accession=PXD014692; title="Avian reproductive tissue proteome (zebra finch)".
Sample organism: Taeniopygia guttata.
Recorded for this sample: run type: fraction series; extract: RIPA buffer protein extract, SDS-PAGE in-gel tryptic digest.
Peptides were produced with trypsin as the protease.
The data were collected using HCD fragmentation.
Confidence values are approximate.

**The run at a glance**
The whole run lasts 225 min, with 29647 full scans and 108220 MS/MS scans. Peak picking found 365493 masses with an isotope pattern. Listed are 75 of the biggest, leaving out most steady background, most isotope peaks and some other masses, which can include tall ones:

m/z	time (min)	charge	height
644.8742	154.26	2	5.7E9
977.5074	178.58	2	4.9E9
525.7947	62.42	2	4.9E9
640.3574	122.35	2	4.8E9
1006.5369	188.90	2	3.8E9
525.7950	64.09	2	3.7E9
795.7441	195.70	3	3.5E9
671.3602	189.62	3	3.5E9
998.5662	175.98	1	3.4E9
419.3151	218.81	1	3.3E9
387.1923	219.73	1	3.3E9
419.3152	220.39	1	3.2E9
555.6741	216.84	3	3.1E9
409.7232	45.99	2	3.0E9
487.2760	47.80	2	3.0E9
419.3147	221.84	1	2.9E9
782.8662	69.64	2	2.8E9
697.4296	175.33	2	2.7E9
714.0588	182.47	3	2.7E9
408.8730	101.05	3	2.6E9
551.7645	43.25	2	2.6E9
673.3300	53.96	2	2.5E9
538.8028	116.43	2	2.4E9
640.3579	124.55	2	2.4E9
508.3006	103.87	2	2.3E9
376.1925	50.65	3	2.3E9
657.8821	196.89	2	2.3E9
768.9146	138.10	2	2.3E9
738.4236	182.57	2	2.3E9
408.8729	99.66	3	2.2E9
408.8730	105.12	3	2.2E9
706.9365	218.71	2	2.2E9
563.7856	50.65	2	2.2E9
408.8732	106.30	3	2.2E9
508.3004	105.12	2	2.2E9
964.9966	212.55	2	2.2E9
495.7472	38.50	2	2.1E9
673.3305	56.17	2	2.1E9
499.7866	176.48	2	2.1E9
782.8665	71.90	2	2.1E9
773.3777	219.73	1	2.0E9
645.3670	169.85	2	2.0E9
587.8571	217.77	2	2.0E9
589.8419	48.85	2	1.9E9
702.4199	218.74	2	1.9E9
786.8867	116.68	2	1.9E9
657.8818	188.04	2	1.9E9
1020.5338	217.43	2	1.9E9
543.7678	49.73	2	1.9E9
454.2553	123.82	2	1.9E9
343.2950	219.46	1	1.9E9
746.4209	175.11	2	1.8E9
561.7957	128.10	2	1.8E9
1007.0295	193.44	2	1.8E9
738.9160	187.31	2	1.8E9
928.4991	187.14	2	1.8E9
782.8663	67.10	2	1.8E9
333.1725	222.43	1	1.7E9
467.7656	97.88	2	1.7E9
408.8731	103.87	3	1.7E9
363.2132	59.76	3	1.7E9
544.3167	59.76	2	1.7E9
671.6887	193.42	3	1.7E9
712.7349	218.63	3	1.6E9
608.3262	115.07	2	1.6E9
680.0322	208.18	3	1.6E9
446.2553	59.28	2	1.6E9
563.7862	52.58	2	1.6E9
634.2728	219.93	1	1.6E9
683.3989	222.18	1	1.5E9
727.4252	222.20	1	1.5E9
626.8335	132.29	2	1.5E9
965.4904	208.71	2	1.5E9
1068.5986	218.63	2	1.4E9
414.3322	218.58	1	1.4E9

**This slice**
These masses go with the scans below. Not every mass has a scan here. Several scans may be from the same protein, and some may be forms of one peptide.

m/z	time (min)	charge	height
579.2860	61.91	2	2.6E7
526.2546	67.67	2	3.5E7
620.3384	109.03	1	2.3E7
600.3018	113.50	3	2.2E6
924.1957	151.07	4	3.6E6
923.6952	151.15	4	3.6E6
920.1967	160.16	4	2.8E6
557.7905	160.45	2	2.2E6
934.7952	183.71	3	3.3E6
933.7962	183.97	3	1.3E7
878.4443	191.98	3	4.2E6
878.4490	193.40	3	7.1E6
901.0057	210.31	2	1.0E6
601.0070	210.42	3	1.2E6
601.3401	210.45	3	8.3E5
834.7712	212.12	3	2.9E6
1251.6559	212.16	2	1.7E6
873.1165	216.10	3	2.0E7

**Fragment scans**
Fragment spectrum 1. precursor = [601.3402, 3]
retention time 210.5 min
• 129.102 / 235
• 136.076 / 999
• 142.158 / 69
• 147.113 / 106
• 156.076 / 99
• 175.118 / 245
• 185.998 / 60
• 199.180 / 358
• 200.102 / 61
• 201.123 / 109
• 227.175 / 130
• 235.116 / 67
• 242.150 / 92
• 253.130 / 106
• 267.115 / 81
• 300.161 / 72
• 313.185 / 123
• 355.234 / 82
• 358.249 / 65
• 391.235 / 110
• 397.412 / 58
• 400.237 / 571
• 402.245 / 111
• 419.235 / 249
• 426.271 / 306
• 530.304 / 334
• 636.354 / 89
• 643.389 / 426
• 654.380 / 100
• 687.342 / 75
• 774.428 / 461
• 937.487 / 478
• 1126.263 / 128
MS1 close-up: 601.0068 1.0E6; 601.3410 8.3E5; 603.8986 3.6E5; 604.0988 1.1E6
Interpreted peaks: y1 = 175.118; y3 = 402.245; y4 = 530.304; y5 = 643.389; y6 = 774.428; y7 = 937.487; b2 = 227.175; b3 = 355.234; b4 = 426.271; b6 = 654.380; a2 = 199.180; int QA = 200.102; int LQ = 242.150; int LQA = 313.185; imm(Y) = 136.076
Proposed peptides:
#1 LLQALDPLYMIQNLR with an M+1 precursor (99%)
From: 26S proteasome non-ATPase regulatory subunit 5 (PSMD5, H0Z7Z9)

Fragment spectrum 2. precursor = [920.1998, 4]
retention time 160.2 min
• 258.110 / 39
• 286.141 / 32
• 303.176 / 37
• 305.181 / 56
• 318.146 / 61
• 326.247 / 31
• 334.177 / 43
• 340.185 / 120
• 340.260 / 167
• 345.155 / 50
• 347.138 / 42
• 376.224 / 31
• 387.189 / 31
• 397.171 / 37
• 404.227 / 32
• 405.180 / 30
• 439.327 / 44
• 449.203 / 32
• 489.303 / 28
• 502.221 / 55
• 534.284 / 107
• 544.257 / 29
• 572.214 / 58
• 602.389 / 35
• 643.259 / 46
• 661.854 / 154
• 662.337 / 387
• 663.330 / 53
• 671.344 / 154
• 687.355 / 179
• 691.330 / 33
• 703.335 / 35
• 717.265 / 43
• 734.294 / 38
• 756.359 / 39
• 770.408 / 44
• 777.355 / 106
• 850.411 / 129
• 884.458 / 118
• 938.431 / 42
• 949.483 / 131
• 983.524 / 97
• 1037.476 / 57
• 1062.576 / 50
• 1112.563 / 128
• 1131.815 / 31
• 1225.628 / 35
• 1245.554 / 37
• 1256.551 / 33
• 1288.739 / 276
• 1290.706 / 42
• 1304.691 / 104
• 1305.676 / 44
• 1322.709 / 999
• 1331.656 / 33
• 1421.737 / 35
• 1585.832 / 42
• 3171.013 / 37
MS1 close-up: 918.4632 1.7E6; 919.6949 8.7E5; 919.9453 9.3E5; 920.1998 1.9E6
Interpreted peaks: y3 = 305.181; y5 = 534.284; y6 = 671.344; y7 = 770.408; y8 = 884.458; y9 = 983.524; y10 = 1112.563; y12 = 1322.709; y12^2 = 661.854; b3 = 347.138; b6 = 734.294; y12-H2O = 1304.691; y12-NH3 = 1305.676; b6-NH3 = 717.265; b19-H2O^2 = 1037.476; int QE = 258.110; int EGV = 286.141; int GIY = 334.177; int PIE = 340.185; int IYV = 376.224; int DGIY = 449.203
Proposed peptides:
#1 MNTC(+57.02)NLSSLDKQEGVEDGIYVPIEVNVHTQTGK with an M+2 precursor (90%)
From: Gamma-glutamylcyclotransferase (B5FXG3)

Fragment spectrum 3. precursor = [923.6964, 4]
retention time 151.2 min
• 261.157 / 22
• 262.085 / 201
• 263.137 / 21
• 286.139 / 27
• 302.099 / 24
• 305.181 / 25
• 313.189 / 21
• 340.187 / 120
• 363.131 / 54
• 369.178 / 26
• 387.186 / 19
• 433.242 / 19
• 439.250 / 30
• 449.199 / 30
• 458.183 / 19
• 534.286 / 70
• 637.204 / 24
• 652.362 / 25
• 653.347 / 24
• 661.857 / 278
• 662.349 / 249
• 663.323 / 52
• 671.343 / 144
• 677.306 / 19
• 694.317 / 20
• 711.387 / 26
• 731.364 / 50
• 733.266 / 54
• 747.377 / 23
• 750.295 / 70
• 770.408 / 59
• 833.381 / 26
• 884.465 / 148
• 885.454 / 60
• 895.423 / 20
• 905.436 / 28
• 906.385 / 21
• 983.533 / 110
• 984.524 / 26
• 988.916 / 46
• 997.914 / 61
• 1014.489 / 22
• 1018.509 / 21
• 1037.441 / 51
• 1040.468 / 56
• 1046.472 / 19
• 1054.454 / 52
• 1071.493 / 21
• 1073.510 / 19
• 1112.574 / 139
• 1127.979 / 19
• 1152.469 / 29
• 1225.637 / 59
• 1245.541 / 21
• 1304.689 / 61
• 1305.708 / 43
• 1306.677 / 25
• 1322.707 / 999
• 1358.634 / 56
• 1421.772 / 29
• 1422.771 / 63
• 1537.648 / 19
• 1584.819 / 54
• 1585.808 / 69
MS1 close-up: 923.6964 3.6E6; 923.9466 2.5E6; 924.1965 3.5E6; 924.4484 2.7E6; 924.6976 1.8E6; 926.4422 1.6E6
Interpreted peaks: y3 = 305.181; y4 = 433.242; y5 = 534.286; y6 = 671.343; y7 = 770.408; y8 = 884.465; y9 = 983.533; y10 = 1112.574; y11 = 1225.637; y12 = 1322.707; y12^2 = 661.857; y13 = 1421.772; y13^2 = 711.387; y14 = 1584.819; b2 = 262.085; b3 = 363.131; b5 = 637.204; b6 = 750.295; b9 = 1037.441; b10 = 1152.469; b13 = 1537.648; b18^2 = 997.914; b19^2 = 1054.454; y6-H2O = 653.347; y12-H2O = 1304.689; b6-NH3 = 733.266; b18-H2O^2 = 988.916; int YV = 263.137; int EGV = 286.139; int EDG = 302.099; int VNV = 313.189; int PIE = 340.187; int DGIY = 449.199; int PIEVNV = 652.362
Proposed peptides:
#1 M(+15.99)NTC(+57.02)NLSSLDKQEGVEDGIYVPIEVNVHTQTGK (99%)
From: Gamma-glutamylcyclotransferase (B5FXG3)

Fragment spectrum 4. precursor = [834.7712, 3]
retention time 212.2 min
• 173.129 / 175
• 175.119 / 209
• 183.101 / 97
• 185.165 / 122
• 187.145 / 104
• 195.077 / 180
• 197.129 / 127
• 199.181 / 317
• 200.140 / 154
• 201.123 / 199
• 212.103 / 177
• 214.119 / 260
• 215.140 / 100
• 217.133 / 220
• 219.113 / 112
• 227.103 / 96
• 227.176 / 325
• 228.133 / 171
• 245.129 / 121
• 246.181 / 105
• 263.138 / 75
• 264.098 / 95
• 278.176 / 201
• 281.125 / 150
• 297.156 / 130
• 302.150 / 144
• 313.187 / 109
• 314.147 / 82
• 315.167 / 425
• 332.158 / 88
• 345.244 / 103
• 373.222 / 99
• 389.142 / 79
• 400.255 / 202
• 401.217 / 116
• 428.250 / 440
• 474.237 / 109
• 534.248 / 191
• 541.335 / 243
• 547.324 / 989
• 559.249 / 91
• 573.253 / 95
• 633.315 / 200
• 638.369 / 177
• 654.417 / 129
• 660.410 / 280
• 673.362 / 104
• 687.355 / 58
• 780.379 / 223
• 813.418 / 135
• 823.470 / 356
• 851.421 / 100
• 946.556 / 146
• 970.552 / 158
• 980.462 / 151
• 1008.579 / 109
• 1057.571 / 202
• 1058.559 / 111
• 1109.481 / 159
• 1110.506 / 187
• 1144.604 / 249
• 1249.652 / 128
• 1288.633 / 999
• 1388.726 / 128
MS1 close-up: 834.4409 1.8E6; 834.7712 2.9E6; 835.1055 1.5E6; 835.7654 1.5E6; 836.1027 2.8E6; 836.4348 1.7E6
Interpreted peaks: y2 = 246.181; y3^2 = 197.129; y5 = 547.324; y6 = 660.410; y7 = 823.470; y9 = 1057.571; y10 = 1144.604; y12 = 1388.726; b2 = 201.123; b3 = 315.167; b4 = 428.250; b5 = 541.335; b6 = 654.417; b3-H2O = 297.156; a2 = 173.129; a4 = 400.255; int PGF = 302.150; int PFS = 332.158; int PGFV = 401.217
Proposed peptides:
#1 ISNIILGAESDPFSSFYLPGFVK with an M+1 precursor (99%)
From: 26S proteasome non-ATPase regulatory subunit 5 (PSMD5, H0Z7Z9)

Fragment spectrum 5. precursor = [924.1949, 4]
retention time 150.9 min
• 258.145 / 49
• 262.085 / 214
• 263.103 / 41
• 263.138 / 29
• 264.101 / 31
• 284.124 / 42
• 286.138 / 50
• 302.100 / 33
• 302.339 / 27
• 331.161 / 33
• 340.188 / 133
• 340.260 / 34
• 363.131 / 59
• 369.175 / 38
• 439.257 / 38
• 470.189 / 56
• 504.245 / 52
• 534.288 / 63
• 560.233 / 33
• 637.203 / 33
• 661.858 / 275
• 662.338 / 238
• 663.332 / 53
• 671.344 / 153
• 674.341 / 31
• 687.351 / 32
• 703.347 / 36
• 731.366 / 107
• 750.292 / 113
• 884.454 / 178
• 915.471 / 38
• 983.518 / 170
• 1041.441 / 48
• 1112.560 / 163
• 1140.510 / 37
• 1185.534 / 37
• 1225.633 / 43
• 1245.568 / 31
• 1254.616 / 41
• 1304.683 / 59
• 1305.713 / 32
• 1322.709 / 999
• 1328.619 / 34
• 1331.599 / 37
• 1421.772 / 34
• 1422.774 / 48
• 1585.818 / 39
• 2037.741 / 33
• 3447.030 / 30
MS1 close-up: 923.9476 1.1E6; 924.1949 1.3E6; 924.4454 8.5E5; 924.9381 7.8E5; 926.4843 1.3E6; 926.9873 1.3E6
Interpreted peaks: y5 = 534.288; y6 = 671.344; y8 = 884.454; y9 = 983.518; y10 = 1112.560; y11 = 1225.633; y12 = 1322.709; y12^2 = 661.858; y13 = 1421.772; b2 = 262.085; b3 = 363.131; b5 = 637.203; b6 = 750.292; b21^2 = 1185.534; y12-H2O = 1304.683; int YV = 263.138; int EGV = 286.138; int TQT = 331.161; int PIE = 340.188; y13 isotope = 1422.774
Proposed peptides:
#1 M(+15.99)NTC(+57.02)NLSSLDKQEGVEDGIYVPIEVNVHTQTGK with an M+2 precursor (90%)
From: Gamma-glutamylcyclotransferase (B5FXG3)

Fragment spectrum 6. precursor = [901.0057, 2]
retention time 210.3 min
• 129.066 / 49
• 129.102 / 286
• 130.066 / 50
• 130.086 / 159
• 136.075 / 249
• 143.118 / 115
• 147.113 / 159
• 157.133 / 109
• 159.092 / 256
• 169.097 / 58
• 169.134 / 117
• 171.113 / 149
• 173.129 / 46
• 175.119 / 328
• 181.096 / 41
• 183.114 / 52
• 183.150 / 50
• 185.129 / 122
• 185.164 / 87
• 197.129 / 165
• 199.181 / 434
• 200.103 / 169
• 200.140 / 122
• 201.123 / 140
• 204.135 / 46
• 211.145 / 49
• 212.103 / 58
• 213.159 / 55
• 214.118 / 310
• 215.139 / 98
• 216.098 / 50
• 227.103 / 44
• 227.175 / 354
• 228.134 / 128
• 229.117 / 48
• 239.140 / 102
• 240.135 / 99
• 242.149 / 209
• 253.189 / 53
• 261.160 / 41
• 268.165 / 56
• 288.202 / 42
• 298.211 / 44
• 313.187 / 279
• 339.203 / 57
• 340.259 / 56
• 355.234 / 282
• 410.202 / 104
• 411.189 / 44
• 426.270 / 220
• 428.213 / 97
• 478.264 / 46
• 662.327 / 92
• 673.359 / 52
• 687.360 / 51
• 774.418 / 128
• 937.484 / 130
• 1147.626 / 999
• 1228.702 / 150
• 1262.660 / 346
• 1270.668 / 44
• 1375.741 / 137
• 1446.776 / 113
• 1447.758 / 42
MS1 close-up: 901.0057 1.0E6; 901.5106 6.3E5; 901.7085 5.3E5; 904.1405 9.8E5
Interpreted peaks: y1 = 175.119; y2 = 288.202; y7 = 937.484; y9 = 1147.626; y10 = 1262.660; y11 = 1375.741; y12 = 1446.776; b2 = 227.175; b3 = 355.234; b4 = 426.270; a2 = 199.181; int AL-CO = 157.133; int PL-CO = 183.150; int AL = 185.129; int QA = 200.103; int NL-CO = 200.140; int LD-CO = 201.123; int PL = 211.145; int NL = 228.134; int LD = 229.117; int LQ = 242.149; int LQA = 313.187; int QALD = 428.213; imm(Y) = 136.075
Proposed peptides:
#1 LLQALDPLYMIQNLR (99%)
From: 26S proteasome non-ATPase regulatory subunit 5 (PSMD5, H0Z7Z9)

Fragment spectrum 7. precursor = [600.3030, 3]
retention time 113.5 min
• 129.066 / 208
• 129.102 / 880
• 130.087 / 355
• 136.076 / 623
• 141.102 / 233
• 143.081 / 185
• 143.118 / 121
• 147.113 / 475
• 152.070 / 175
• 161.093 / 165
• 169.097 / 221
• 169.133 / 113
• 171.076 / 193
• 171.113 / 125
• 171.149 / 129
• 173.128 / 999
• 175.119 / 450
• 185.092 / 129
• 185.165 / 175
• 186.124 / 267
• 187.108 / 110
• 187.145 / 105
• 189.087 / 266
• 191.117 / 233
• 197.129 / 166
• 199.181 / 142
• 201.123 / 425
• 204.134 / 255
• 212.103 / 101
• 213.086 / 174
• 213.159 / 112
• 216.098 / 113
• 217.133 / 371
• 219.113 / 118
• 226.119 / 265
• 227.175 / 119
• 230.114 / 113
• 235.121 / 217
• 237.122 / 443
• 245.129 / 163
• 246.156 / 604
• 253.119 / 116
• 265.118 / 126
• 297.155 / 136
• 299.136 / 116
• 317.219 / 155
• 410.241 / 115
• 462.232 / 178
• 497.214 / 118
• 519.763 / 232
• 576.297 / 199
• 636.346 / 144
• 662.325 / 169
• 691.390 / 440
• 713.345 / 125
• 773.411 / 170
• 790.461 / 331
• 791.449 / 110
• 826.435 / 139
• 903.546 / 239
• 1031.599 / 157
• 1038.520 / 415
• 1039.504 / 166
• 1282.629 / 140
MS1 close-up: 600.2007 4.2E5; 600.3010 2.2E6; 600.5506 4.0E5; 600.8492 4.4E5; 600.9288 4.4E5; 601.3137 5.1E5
Interpreted peaks: y1 = 175.119; y5 = 576.297; y6 = 713.345; y7 = 826.435; y9 = 1038.520; y9^2 = 519.763; y11 = 1282.629; b2 = 201.123; y8-H2O^2 = 462.232; a2 = 173.128
Proposed peptides:
#1 SISTQPFPDLHC(+57.02)GALR (90%)
From: 26S proteasome non-ATPase regulatory subunit 5 (PSMD5, H0Z7Z9)

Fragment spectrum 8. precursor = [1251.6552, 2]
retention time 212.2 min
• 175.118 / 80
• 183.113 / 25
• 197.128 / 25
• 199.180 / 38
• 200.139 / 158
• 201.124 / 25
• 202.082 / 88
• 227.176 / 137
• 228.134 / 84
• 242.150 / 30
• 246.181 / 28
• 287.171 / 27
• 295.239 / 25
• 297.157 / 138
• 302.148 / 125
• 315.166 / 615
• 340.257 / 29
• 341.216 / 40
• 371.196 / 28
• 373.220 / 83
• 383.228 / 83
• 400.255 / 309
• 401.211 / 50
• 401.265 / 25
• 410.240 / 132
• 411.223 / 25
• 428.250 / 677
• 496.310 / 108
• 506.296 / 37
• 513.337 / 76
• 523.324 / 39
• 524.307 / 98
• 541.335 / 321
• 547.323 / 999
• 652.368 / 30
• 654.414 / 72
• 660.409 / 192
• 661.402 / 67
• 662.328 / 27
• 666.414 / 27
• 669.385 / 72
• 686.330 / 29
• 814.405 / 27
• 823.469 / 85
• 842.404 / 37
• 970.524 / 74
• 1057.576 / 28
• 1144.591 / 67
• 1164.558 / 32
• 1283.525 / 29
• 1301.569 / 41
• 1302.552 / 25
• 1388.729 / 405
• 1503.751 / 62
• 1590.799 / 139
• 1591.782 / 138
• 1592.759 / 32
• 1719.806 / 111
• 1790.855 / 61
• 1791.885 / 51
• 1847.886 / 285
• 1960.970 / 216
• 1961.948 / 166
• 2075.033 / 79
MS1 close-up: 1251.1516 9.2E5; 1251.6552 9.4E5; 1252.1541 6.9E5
Interpreted peaks: y2 = 246.181; y5 = 547.323; y6 = 660.409; y7 = 823.469; y8 = 970.524; y9 = 1057.576; y10 = 1144.591; y12 = 1388.729; y13 = 1503.751; y14 = 1590.799; y15 = 1719.806; y16 = 1790.855; y17 = 1847.886; y18 = 1960.970; b2 = 201.124; b3 = 315.166; b4 = 428.250; b5 = 541.335; b6 = 654.414; b2-H2O = 183.113; b3-H2O = 297.157; b4-H2O = 410.240; b4-NH3 = 411.223; b5-H2O = 523.324; b5-NH3 = 524.307; a3 = 287.171; a4 = 400.255; a5 = 513.337; int II-CO = 199.180; int NI-CO = 200.139; int SN = 202.082; int II = 227.176; int NI = 228.134; int LGA = 242.150; int PGF = 302.148; int IIL = 340.257; int NII = 341.216
Proposed peptides:
#1 ISNIILGAESDPFSSFYLPGFVK with an M+1 precursor (99%)
From: 26S proteasome non-ATPase regulatory subunit 5 (PSMD5, H0Z7Z9)

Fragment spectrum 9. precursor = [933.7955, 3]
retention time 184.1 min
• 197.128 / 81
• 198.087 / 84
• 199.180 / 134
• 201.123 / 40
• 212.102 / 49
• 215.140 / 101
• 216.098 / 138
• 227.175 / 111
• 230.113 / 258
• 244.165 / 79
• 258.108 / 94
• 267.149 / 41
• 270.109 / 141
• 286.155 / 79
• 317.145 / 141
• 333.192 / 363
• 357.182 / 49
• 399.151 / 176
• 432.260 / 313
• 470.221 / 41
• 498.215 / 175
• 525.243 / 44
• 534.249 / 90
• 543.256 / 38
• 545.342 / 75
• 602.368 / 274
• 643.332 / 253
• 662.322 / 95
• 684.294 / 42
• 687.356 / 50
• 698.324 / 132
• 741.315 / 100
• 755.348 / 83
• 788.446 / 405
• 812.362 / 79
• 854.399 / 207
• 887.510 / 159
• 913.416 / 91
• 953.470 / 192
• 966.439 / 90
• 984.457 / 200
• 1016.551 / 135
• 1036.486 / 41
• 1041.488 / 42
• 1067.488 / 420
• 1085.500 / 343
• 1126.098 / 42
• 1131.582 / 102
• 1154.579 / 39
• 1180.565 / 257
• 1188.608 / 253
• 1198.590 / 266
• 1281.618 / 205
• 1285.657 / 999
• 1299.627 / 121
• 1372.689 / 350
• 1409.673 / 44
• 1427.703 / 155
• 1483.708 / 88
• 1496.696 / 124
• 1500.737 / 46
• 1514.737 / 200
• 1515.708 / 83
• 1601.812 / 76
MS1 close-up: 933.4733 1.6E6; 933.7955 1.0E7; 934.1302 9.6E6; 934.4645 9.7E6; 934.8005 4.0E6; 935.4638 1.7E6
Interpreted peaks: y2 = 333.192; y3 = 432.260; y4 = 545.342; y5 = 602.368; y6 = 788.446; y7 = 887.510; y8 = 1016.551; y9 = 1131.582; y10 = 1188.608; y11 = 1285.657; y11^2 = 643.332; y12 = 1372.689; y13 = 1500.737; y14 = 1601.812; b6 = 698.324; b7 = 755.348; b8 = 812.362; b9 = 913.416; b10 = 984.457; b11 = 1085.500; b11^2 = 543.256; b12 = 1198.590; b13 = 1299.627; b14 = 1427.703; b15 = 1514.737; y13-NH3 = 1483.708; b3-H2O = 258.108; b4-H2O = 357.182; b10-H2O = 966.439; b11-H2O = 1067.488; b11-H2O^2 = 534.249; b12-H2O = 1180.565; b13-H2O = 1281.618; b14-H2O = 1409.673; b15-H2O = 1496.696; int TI-H2O = 197.128; int QS-H2O = 198.087; int TQ-H2O = 212.102; int TI = 215.140; int QS = 216.098; int TQ = 230.113; int PGD = 270.109; int VW = 286.155; int TQS = 317.145; int PGDE = 399.151; int PGDEVW = 684.294
Proposed peptides:
#1 TSSVWHGGTATITQSPGDEVWGIVWK (99%)
From: Gamma-glutamylcyclotransferase (B5FXG3)

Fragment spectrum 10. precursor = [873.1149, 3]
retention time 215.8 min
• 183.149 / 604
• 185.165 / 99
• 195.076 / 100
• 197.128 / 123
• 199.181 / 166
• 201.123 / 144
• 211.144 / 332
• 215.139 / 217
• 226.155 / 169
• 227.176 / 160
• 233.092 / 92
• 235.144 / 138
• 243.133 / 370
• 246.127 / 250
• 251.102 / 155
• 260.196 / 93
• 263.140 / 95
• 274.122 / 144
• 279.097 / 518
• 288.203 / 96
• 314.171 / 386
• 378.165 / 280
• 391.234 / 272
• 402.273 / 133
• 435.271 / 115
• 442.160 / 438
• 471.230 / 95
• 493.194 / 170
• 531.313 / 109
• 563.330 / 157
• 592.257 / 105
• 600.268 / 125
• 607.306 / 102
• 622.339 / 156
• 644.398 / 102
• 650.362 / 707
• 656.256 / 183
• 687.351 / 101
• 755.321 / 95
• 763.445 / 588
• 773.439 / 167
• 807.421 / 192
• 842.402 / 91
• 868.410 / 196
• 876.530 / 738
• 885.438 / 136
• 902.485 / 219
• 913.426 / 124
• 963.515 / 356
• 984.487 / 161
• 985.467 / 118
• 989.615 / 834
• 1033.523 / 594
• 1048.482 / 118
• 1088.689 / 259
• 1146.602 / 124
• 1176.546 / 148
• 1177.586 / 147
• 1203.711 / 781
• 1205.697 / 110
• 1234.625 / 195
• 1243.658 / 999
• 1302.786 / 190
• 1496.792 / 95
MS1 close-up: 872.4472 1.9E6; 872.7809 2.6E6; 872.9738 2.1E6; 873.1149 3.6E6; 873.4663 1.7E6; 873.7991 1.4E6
Interpreted peaks: y2 = 260.196; y4 = 402.273; y5 = 531.313; y6 = 644.398; y7 = 773.439; y8 = 902.485; y9 = 1033.523; y10 = 1146.602; y11 = 1243.658; y11^2 = 622.339; y14 = 1496.792; b2 = 243.133; b3 = 314.171; b8 = 885.438; b9 = 1048.482; b11 = 1176.546; b8-NH3 = 868.410; a2 = 215.139; int PIME = 471.230; int PIMEE = 600.268
Proposed peptides:
#1 LEAIETNNYAGPVPIMEEIEAAIK with an M+2 precursor (99%)
From: Gamma-glutamylcyclotransferase (B5FXG3)

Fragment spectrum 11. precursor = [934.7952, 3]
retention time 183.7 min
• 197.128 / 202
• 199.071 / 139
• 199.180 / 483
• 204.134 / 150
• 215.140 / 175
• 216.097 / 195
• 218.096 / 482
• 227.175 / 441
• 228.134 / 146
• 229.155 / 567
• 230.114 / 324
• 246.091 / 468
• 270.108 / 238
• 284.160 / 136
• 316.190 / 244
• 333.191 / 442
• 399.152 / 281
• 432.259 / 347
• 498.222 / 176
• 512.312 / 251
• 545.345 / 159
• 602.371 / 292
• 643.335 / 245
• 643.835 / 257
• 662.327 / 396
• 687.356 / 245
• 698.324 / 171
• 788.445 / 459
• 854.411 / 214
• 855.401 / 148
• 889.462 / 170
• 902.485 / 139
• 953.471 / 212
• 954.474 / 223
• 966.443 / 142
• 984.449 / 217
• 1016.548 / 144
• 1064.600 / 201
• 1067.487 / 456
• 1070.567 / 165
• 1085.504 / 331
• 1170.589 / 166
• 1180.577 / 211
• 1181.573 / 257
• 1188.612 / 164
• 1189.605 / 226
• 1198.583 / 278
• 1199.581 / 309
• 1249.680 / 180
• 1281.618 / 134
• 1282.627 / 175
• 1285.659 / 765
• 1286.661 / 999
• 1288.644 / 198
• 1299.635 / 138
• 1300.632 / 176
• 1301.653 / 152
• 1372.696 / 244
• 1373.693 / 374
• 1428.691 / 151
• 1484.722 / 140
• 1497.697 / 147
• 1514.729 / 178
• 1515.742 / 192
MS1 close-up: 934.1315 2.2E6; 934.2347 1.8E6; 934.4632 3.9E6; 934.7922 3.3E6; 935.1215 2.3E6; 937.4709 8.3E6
Interpreted peaks: y2 = 333.191; y3 = 432.259; y4 = 545.345; y5 = 602.371; y6 = 788.445; y8 = 1016.548; y10 = 1188.612; y11 = 1285.659; y11^2 = 643.335; y12 = 1372.696; b6 = 698.324; b10 = 984.449; b11 = 1085.504; b12 = 1198.583; b13 = 1299.635; b15 = 1514.729; y10-H2O = 1170.589; b10-H2O = 966.443; b11-H2O = 1067.487; b12-H2O = 1180.577; b13-H2O = 1281.618; b15-NH3 = 1497.697; int GGT = 216.097; int GTA = 230.114; int PGD = 270.108; int PGDE = 399.152; int PGDEV = 498.222; y11^2 isotope = 643.835; b12-H2O isotope = 1181.573; y10 isotope = 1189.605; b12 isotope = 1199.581; b13-H2O isotope = 1282.627; y11 isotope = 1286.661; b13 isotope = 1300.632; y12 isotope = 1373.693; b15 isotope = 1515.742
Proposed peptides:
#1 TSSVWHGGTATITQSPGDEVWGIVWK with an M+3 precursor (80%)
#2 TSSVWHGGTATITQ(+0.98)SPGDEVWGIVWK with an M+2 precursor (15%)
From: Gamma-glutamylcyclotransferase (B5FXG3)

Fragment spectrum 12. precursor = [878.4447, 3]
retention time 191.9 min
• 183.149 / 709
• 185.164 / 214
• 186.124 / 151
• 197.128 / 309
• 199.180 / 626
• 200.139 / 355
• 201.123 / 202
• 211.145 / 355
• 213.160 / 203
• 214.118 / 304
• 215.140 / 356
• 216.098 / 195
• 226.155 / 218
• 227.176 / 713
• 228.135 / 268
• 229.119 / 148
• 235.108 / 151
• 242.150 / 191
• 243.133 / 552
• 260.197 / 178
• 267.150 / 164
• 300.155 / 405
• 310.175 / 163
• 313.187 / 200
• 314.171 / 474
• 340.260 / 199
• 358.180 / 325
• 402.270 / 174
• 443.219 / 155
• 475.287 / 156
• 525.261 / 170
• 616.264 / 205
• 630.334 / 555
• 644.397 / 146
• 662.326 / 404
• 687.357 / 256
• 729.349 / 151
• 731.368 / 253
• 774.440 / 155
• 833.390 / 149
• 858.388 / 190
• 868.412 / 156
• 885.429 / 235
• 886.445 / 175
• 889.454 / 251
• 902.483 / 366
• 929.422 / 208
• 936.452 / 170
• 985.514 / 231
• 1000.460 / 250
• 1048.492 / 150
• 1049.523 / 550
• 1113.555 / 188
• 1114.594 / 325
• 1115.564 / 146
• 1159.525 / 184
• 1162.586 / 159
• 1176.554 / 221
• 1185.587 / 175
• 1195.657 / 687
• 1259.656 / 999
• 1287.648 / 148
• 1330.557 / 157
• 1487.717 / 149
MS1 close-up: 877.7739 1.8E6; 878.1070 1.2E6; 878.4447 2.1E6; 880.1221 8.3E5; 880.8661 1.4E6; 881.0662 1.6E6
Interpreted peaks: y2 = 260.197; y4 = 402.270; y6 = 644.397; y8 = 902.483; y9 = 1049.523; y9^2 = 525.261; y11 = 1259.656; y11^2 = 630.334; b2 = 243.133; b3 = 314.171; b8 = 885.429; b9 = 1048.492; b11 = 1176.554; y9-CH4SO = 985.514; y11-CH4SO = 1195.657; b8-NH3 = 868.412; b11-NH3 = 1159.525; a2 = 215.140; int PIM(+15.99) = 358.180; int PIM(+15.99)EE = 616.264; int PIM(+15.99)EEI = 729.349
Proposed peptides:
#1 LEAIETNNYAGPVPIM(+15.99)EEIEAAIK with an M+2 precursor (99%)
From: Gamma-glutamylcyclotransferase (B5FXG3)

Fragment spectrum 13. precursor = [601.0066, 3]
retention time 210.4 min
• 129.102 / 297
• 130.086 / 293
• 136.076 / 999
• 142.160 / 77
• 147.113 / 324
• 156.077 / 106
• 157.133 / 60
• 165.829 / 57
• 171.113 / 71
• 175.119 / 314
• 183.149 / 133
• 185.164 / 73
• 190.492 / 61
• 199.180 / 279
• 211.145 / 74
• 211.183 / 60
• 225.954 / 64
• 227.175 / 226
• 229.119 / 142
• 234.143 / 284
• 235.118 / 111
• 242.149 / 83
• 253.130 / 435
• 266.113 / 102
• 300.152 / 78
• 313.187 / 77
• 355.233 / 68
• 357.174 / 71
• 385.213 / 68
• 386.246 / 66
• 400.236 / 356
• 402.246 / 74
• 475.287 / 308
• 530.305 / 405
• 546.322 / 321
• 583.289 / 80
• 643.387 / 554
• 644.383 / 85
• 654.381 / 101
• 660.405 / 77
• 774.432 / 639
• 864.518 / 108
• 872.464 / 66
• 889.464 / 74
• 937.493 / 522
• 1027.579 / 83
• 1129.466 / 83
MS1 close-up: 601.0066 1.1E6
Same neutral mass as scan 6, in a different charge state and at about the same time. The peaks in common include scan 6's b2, b3, y1 and y7.
Interpreted peaks: y1 = 175.119; y3 = 402.246; y4 = 530.305; y5 = 643.387; y6 = 774.432; y7 = 937.493; b2 = 227.175; b3 = 355.233; b6 = 654.381; b8 = 864.518; b9 = 1027.579; a2 = 199.180; int PL-CO = 183.149; int PL = 211.145; int LD = 229.119; int LQ = 242.149; int LQA = 313.187; imm(Y) = 136.076
Proposed peptides:
#1 LLQALDPLYMIQNLR (99%)
From: 26S proteasome non-ATPase regulatory subunit 5 (PSMD5, H0Z7Z9)

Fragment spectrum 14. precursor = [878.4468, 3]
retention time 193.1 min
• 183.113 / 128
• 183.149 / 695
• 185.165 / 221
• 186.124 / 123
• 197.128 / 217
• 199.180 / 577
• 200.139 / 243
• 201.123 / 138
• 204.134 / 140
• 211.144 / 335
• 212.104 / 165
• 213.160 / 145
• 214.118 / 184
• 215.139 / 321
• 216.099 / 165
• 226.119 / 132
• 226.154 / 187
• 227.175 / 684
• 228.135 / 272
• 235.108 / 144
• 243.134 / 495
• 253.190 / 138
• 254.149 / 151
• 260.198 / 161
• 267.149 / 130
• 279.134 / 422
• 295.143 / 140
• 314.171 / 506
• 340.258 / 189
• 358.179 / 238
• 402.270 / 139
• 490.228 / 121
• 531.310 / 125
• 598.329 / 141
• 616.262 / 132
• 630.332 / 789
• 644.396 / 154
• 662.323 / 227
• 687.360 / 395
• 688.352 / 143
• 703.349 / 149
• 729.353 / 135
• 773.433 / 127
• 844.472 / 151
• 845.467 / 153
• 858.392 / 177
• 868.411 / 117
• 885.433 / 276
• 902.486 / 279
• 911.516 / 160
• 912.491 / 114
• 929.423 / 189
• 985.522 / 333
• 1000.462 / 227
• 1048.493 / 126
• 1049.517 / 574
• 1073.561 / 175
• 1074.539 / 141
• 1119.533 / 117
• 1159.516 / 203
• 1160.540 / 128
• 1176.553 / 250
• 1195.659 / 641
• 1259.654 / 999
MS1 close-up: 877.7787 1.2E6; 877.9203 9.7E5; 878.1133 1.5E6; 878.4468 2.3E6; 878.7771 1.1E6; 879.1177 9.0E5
Interpreted peaks: y2 = 260.198; y4 = 402.270; y5 = 531.310; y6 = 644.396; y7 = 773.433; y8 = 902.486; y9 = 1049.517; y11 = 1259.654; y11^2 = 630.332; b2 = 243.134; b3 = 314.171; b8 = 885.433; b9 = 1048.493; b10 = 1119.533; b11 = 1176.553; y9-CH4SO = 985.522; y11-CH4SO = 1195.659; y11-CH4SO^2 = 598.329; b8-NH3 = 868.411; b11-NH3 = 1159.516; a2 = 215.139; int AGP = 226.119; int GPV = 254.149; int PIM(+15.99) = 358.179; int PIM(+15.99)EE = 616.262; int PIM(+15.99)EEI = 729.353
Proposed peptides:
#1 LEAIETNNYAGPVPIM(+15.99)EEIEAAIK with an M+2 precursor (99%)
From: Gamma-glutamylcyclotransferase (B5FXG3)

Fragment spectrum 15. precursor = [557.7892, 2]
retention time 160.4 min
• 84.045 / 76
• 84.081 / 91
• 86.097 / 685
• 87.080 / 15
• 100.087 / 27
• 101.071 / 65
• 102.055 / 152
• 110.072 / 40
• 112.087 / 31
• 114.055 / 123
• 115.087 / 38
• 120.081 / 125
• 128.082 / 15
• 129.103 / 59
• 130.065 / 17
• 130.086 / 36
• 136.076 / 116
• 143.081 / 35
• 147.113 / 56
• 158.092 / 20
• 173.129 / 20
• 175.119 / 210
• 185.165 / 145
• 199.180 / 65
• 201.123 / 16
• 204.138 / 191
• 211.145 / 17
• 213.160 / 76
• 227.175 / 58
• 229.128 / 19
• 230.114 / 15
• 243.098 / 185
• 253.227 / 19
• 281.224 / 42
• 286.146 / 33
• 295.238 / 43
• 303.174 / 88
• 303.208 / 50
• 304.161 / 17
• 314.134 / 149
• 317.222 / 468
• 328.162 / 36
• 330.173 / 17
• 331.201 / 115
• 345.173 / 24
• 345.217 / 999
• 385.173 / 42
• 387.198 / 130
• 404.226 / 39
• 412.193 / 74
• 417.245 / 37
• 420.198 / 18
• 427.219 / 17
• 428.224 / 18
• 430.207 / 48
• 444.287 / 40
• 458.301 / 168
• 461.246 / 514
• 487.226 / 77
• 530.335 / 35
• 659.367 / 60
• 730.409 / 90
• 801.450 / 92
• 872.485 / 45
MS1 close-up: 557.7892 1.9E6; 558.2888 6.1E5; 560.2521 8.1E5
Interpreted peaks: y1 = 175.119; y2 = 304.161; y3 = 417.245; y4 = 530.335; y5 = 659.367; y6 = 730.409; y7 = 801.450; y8 = 872.485; b1 = 114.055; b2 = 243.098; b3 = 314.134; b4 = 385.173; y1-NH3 = 158.092; imm(E-H2O) = 84.045; imm(L/I) = 86.097; imm(E) = 102.055; imm(R-NH3) = 112.087
Proposed peptides:
#1 (+42.01)-AEAAAELLER (99%)
From: 26S proteasome non-ATPase regulatory subunit 5 (PSMD5, H0Z7Z9)

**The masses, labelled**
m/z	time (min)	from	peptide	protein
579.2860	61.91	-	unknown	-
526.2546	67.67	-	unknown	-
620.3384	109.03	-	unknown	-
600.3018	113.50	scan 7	SISTQPFPDLHC(+57.02)GALR	PSMD5
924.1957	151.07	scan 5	M(+15.99)NTC(+57.02)NLSSLDKQEGVEDGIYVPIEVNVHTQTGK with an M+2 precursor	Gamma-glutamylcyclotransferase (B5FXG3)
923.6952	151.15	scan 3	M(+15.99)NTC(+57.02)NLSSLDKQEGVEDGIYVPIEVNVHTQTGK	Gamma-glutamylcyclotransferase (B5FXG3)
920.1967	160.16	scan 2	MNTC(+57.02)NLSSLDKQEGVEDGIYVPIEVNVHTQTGK with an M+2 precursor	Gamma-glutamylcyclotransferase (B5FXG3)
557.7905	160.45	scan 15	(+42.01)-AEAAAELLER	PSMD5
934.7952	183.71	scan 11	TSSVWHGGTATITQSPGDEVWGIVWK with an M+3 precursor (uncertain)	Gamma-glutamylcyclotransferase (B5FXG3)
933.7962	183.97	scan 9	TSSVWHGGTATITQSPGDEVWGIVWK	Gamma-glutamylcyclotransferase (B5FXG3)
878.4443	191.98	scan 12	LEAIETNNYAGPVPIM(+15.99)EEIEAAIK with an M+2 precursor	Gamma-glutamylcyclotransferase (B5FXG3)
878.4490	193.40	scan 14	LEAIETNNYAGPVPIM(+15.99)EEIEAAIK with an M+2 precursor	Gamma-glutamylcyclotransferase (B5FXG3)
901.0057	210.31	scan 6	LLQALDPLYMIQNLR	PSMD5
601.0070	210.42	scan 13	LLQALDPLYMIQNLR	PSMD5
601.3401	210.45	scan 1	LLQALDPLYMIQNLR with an M+1 precursor	PSMD5
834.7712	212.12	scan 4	ISNIILGAESDPFSSFYLPGFVK with an M+1 precursor	PSMD5
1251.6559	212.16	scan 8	ISNIILGAESDPFSSFYLPGFVK with an M+1 precursor	PSMD5
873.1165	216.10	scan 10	LEAIETNNYAGPVPIMEEIEAAIK with an M+2 precursor	Gamma-glutamylcyclotransferase (B5FXG3)

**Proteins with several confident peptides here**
- Scans 1, 4, 6, 7, 8, 13 and 15: 4 peptides of 26S proteasome non-ATPase regulatory subunit 5 (PSMD5, H0Z7Z9). These scans cover residues 2-11, 71-85, 253-275 and 401-416 of its 504 residues.
- Scans 2, 3, 5, 9, 10, 11, 12 and 14: 3 peptides of Gamma-glutamylcyclotransferase (B5FXG3). These scans cover residues 52-110 and 152-175 of its 182 residues.